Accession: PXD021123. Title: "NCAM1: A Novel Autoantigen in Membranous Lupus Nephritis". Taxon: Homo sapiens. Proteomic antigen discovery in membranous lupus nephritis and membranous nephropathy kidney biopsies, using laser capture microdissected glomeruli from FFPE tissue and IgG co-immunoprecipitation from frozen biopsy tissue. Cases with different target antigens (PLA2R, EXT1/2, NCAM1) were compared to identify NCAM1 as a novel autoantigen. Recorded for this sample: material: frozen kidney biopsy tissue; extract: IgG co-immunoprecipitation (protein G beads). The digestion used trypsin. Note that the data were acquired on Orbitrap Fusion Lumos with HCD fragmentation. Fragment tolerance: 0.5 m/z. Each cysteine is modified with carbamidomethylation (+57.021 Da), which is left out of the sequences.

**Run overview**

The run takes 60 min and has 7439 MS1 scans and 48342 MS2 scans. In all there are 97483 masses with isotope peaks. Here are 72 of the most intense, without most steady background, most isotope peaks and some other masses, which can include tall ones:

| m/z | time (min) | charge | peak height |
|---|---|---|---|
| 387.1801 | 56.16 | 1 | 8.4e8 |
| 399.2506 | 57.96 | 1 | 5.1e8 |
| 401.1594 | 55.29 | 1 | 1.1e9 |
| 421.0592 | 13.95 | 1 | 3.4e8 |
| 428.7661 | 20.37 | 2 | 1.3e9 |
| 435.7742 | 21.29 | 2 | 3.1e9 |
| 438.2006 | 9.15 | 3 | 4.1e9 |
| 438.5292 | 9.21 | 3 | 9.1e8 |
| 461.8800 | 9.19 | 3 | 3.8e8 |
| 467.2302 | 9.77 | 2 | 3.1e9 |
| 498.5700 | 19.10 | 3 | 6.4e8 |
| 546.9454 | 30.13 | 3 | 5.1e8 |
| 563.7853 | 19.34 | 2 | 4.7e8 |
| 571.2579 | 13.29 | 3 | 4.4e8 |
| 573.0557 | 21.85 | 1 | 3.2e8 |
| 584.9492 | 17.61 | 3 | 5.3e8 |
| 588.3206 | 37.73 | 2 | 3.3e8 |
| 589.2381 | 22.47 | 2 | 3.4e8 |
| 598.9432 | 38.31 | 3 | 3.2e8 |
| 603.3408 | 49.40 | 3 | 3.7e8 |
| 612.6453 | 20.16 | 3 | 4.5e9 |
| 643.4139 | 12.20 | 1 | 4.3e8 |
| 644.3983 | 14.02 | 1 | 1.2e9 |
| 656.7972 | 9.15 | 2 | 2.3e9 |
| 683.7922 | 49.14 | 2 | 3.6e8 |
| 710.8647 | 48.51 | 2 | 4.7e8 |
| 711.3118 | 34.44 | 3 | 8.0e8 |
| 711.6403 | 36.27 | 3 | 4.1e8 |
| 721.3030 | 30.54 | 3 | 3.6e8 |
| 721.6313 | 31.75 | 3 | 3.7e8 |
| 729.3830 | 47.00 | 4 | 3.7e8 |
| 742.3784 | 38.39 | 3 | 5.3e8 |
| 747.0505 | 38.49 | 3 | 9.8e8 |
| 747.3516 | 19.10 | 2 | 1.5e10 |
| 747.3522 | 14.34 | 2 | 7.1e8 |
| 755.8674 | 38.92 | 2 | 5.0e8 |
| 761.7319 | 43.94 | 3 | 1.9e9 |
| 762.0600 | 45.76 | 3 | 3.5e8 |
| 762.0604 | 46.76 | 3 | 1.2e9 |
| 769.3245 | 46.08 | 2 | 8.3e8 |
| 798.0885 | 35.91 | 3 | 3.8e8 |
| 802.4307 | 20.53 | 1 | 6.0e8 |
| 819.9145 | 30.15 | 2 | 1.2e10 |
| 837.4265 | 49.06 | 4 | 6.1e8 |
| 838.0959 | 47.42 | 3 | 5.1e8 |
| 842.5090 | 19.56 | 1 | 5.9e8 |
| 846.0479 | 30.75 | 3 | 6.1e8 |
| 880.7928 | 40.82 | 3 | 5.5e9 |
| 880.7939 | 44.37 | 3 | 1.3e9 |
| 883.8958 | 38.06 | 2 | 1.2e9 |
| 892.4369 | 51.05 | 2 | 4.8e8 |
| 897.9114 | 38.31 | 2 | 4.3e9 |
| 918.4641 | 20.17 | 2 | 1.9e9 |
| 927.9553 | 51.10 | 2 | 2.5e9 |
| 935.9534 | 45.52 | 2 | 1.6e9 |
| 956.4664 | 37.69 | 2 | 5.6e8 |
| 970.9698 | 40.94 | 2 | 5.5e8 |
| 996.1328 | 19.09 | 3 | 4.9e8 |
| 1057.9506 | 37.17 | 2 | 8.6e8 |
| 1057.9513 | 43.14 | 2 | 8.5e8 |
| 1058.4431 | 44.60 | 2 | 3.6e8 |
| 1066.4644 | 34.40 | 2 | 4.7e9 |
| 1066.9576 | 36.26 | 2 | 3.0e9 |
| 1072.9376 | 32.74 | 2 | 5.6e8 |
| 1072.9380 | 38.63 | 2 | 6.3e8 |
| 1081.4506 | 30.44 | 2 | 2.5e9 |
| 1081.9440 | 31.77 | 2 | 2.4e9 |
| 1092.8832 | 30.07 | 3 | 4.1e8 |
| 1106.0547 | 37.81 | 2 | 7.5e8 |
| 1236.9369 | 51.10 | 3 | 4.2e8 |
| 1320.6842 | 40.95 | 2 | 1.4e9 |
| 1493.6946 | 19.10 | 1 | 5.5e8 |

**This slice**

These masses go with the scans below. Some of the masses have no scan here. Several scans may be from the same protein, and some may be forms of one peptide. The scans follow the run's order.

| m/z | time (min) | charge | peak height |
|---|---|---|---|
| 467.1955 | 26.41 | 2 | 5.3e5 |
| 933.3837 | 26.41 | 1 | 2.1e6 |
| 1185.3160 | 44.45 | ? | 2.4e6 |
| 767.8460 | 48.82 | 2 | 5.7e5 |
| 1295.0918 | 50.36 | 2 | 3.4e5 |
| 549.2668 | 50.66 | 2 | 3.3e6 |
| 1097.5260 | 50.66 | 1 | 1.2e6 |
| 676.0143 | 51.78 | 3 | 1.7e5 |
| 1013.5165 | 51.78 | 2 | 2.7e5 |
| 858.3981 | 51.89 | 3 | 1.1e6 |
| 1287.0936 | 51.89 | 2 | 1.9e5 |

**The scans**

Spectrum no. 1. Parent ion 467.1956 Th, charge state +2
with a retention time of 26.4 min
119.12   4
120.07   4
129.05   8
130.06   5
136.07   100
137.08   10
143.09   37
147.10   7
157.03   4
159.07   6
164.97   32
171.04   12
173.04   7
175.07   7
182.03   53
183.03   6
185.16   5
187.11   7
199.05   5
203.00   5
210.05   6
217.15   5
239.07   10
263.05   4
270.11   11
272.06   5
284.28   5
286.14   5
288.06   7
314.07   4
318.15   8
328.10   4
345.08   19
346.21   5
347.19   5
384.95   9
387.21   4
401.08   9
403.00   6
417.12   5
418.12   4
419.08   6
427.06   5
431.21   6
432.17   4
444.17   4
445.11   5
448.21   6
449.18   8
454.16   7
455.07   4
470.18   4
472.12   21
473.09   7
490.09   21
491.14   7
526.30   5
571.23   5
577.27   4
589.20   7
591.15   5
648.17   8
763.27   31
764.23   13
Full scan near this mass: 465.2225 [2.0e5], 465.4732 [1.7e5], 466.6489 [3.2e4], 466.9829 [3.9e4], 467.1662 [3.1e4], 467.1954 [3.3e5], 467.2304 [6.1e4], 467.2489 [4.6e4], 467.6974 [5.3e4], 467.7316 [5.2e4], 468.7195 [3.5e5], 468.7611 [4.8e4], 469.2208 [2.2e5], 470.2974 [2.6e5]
Candidate: SDDTAVYY
Match probability: 0.99
Source protein: Immunoglobulin heavy variable 1-18 (IGHV1-18, A0A0C4DH31) (or a close relative)
Matched peaks: imm Y (136.07), y_1-NH3 or y_2-NH3²⁺ (164.97), a_2 (175.07), y_1 (182.03), b_2 (203.00), b_3 (318.15), y_2 (345.08), b_4-H2O (401.08), b_4 (419.08), y_3 (444.17), b_5-H2O (472.12), b_5-H2O M+1 (473.09), b_5 (490.09), b_5 M+1 (491.14), b_6-H2O (571.23), b_6 (589.20)

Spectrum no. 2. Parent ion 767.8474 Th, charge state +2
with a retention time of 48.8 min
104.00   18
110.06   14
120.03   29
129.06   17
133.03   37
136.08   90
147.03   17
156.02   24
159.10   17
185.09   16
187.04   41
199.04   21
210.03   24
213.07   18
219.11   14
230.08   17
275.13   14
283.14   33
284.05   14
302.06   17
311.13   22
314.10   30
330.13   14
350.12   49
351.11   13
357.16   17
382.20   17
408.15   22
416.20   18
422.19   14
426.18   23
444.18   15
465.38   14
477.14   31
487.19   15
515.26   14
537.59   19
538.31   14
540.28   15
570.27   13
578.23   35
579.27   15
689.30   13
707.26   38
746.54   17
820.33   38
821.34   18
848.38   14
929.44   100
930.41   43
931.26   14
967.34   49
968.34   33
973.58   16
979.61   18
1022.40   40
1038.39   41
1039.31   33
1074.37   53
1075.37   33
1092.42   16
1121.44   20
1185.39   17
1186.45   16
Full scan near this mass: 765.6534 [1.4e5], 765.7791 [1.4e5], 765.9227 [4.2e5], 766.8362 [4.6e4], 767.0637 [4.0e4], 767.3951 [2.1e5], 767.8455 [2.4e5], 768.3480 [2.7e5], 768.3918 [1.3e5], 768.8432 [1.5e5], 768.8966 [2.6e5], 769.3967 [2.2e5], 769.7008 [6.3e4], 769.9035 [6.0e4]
Candidate: GEYFAFLETYGTH
Match probability: 0.99
Source protein: Complement component C9 (C9, P02748)
Matched peaks: imm H (110.06), imm F (120.03), imm Y (136.08), y_1 (156.02), a_2 (159.10), b_2 (187.04), y_3 (314.10), b_3 (350.12), b_3 M+1 (351.11), y_4 (477.14), a_5 (540.28), y_5 (578.23), y_5 M+1 (579.27), y_6 (707.26), y_7 (820.33), y_7 M+1 (821.34), y_8 (967.34), y_8 M+1 (968.34), y_9 (1038.39), y_9 M+1 (1039.31), y_10 (1185.39), y_10 M+1 (1186.45)

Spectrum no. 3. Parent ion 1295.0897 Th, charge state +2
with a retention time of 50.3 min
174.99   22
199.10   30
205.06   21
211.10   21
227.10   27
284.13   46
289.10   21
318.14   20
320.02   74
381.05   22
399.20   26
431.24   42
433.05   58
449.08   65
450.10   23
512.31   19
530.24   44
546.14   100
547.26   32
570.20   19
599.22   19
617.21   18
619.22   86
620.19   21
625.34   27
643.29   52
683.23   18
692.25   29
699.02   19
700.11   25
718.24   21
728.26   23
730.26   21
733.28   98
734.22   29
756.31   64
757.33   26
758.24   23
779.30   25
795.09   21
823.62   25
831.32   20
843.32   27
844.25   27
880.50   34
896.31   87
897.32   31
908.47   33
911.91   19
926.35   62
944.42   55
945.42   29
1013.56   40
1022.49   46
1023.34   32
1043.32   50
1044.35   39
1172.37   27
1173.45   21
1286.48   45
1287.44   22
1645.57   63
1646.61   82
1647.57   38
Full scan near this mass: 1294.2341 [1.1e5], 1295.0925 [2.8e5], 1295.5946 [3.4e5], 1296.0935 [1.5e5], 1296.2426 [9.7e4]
Candidate: ILGM[Oxidation]DPLSTPFDNEFYNGLCNR
Match probability: 0.80
Other candidates: ILGMDP[Oxidation]LSTPFDNEFYNGLCNR (0.20)
Localization is not certain.
Source protein: Complement component C9 (C9, P02748)
Matched peaks (best match): y_1 (174.99), a_2 (199.10), b_2 (227.10), b_3 (284.13), y_2 (289.10), b_4 (431.24), y_3 (449.08), y_3 M+1 (450.10), b_5 (546.14), b_5 M+1 (547.26), y_5 (619.22), y_5 M+1 (620.19), b_6-H2O (625.34), b_6 (643.29), y_11-H2O²⁺ (692.25), a_7 (728.26), y_6 (733.28), y_6 M+1 (734.22), b_7 (756.31), b_7 M+1 (757.33), y_13²⁺ (823.62), b_8 (843.32), y_7 (896.31), y_7 M+1 (897.32), b_9-H2O (926.35), b_9 (944.42), b_9 M+1 (945.42), y_17²⁺ (1022.49), y_8 (1043.32), y_8 M+1 (1044.35), y_9 (1172.37), y_9 M+1 (1173.45), y_13 (1645.57)

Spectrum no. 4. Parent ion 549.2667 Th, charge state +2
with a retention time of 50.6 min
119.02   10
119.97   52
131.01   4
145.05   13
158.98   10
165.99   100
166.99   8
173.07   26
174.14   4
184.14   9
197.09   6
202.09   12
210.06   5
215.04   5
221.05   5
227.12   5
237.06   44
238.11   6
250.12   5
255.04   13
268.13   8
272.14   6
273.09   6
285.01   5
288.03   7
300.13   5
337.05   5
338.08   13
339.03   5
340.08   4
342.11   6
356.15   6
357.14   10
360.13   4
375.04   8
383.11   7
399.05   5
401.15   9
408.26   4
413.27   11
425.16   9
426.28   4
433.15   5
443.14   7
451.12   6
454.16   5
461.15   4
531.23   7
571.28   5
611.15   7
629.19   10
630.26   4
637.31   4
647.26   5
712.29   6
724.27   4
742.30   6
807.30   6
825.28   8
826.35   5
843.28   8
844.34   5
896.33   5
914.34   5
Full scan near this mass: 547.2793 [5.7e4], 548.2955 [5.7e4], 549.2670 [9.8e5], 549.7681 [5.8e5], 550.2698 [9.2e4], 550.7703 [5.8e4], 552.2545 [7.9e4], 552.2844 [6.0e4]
Candidate: GGSASTWLTAF
Match probability: 0.99
Source protein: Complement C5 (C5, P01031)
Matched peaks: imm F (119.97), imm W (158.98), y_1 (165.99), b_3-H2O (184.14), b_3 (202.09), y_2 (237.06), b_4-H2O (255.04), b_4 (273.09), y_3 (338.08), b_5-H2O (342.11), b_5 (360.13), b_6-H2O (443.14), y_4 (451.12), b_6 (461.15), b_7-H2O (629.19), b_7-H2O M+1 (630.26), y_5 (637.31), b_7 (647.26), b_8-H2O (742.30), y_7-H2O (807.30), y_7 (825.28), y_7 M+1 (826.35), b_9-H2O (843.28), b_9-H2O M+1 (844.34), y_8 (896.33), b_10-H2O (914.34)

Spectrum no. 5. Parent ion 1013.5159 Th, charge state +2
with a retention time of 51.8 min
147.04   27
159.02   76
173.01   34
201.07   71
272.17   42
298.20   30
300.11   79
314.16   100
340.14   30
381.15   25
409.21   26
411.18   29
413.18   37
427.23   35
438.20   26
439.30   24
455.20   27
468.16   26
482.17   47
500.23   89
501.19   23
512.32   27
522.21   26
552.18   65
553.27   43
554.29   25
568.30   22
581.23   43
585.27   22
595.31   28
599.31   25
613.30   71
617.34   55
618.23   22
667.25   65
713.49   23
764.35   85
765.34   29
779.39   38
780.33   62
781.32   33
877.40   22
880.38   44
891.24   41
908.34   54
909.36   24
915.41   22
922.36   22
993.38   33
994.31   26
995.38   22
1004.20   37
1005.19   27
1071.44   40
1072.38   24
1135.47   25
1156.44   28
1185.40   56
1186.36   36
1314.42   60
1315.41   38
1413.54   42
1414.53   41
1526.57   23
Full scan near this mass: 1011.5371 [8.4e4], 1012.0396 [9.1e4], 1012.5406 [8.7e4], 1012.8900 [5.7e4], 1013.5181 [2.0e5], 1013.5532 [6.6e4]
Candidate: SLLWLVENYQLDNGSFK
Match probability: 0.99
Source protein: Complement C5 (C5, P01031)
Matched peaks: y_1 (147.04), imm W (159.02), a_2 (173.01), b_2 (201.07), b_3 (314.16), y_3 (381.15), y_4 (438.20), y_8²⁺ (455.20), b_4-H2O (482.17), b_4 (500.23), b_4 M+1 (501.19), y_5 (552.18), a_5 (585.27), b_5-H2O (595.31), b_5 (613.30), y_6 (667.25), y_13²⁺ (764.35), y_7 (780.33), y_7 M+1 (781.32), y_8 (908.34), y_8 M+1 (909.36), precursor-H2O²⁺ (1004.20), y_9 (1071.44), y_9 M+1 (1072.38), y_10 (1185.40), y_10 M+1 (1186.36), y_11 (1314.42), y_11 M+1 (1315.41), y_12 (1413.54), y_12 M+1 (1414.53), y_13 (1526.57)

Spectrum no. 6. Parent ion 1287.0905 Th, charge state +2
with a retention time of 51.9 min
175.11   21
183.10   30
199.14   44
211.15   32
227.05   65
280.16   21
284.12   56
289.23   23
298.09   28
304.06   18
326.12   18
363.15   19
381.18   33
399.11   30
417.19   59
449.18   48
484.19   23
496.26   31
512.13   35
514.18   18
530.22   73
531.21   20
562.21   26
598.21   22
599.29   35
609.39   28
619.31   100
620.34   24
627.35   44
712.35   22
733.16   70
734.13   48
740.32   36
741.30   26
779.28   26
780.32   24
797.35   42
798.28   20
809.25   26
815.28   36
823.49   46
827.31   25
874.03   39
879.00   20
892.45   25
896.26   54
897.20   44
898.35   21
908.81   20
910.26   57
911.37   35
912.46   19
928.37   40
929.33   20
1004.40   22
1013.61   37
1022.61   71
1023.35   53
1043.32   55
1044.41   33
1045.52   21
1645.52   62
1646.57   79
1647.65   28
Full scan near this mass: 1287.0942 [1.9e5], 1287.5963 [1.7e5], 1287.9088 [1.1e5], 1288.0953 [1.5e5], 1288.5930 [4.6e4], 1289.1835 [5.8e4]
Candidate: ILGMDPLSTPFDNEFYNGLCNR
Match probability: 0.99
Source protein: Complement component C9 (C9, P02748)
Matched peaks: y_1 (175.11), a_2 (199.14), b_2 (227.05), b_3 (284.12), y_2 (289.23), y_3 (449.18), b_5-H2O (512.13), b_5 (530.22), b_5 M+1 (531.21), y_4 (562.21), b_6-H2O (609.39), y_5 (619.31), y_5 M+1 (620.34), b_6 (627.35), a_7 (712.35), y_6 (733.16), b_7 (740.32), b_8-H2O (809.25), y_13²⁺ (823.49), b_8 (827.31), y_14²⁺ (874.03), y_7 (896.26), b_9-H2O (910.26), b_9-H2O M+1 (911.37), b_9 (928.37), b_9 M+1 (929.33), y_17²⁺ (1022.61), y_8 (1043.32), y_8 M+1 (1044.41), y_13 (1645.52), y_13 M+1 (1646.57)

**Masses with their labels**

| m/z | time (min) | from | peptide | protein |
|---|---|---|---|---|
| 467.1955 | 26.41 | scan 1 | SDDTAVYY | IGHV1-18 (or a close relative) |
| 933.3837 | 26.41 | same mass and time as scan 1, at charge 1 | SDDTAVYY | IGHV1-18 (or a close relative) |
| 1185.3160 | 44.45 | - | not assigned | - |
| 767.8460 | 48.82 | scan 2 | GEYFAFLETYGTH | C9 |
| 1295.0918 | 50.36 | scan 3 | ILGM[Oxidation]DPLSTPFDNEFYNGLCNR (site uncertain) | C9 |
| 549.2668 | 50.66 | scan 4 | GGSASTWLTAF | C5 |
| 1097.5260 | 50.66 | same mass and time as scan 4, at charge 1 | GGSASTWLTAF | C5 |
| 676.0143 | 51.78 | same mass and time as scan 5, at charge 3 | SLLWLVENYQLDNGSFK | C5 |
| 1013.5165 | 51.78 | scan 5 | SLLWLVENYQLDNGSFK | C5 |
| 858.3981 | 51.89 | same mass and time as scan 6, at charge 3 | ILGMDPLSTPFDNEFYNGLCNR | C9 |
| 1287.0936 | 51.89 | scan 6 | ILGMDPLSTPFDNEFYNGLCNR | C9 |

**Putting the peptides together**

- Scans 2, 3 and 6: 2 peptides of Complement component C9 (C9, P02748). These scans cover residues 162-183 and 333-345 of its 559 residues.
- Scans 4 and 5: 2 peptides of Complement C5 (C5, P01031). These scans cover residues 1071-1081 and 1103-1119 of its 1676 residues.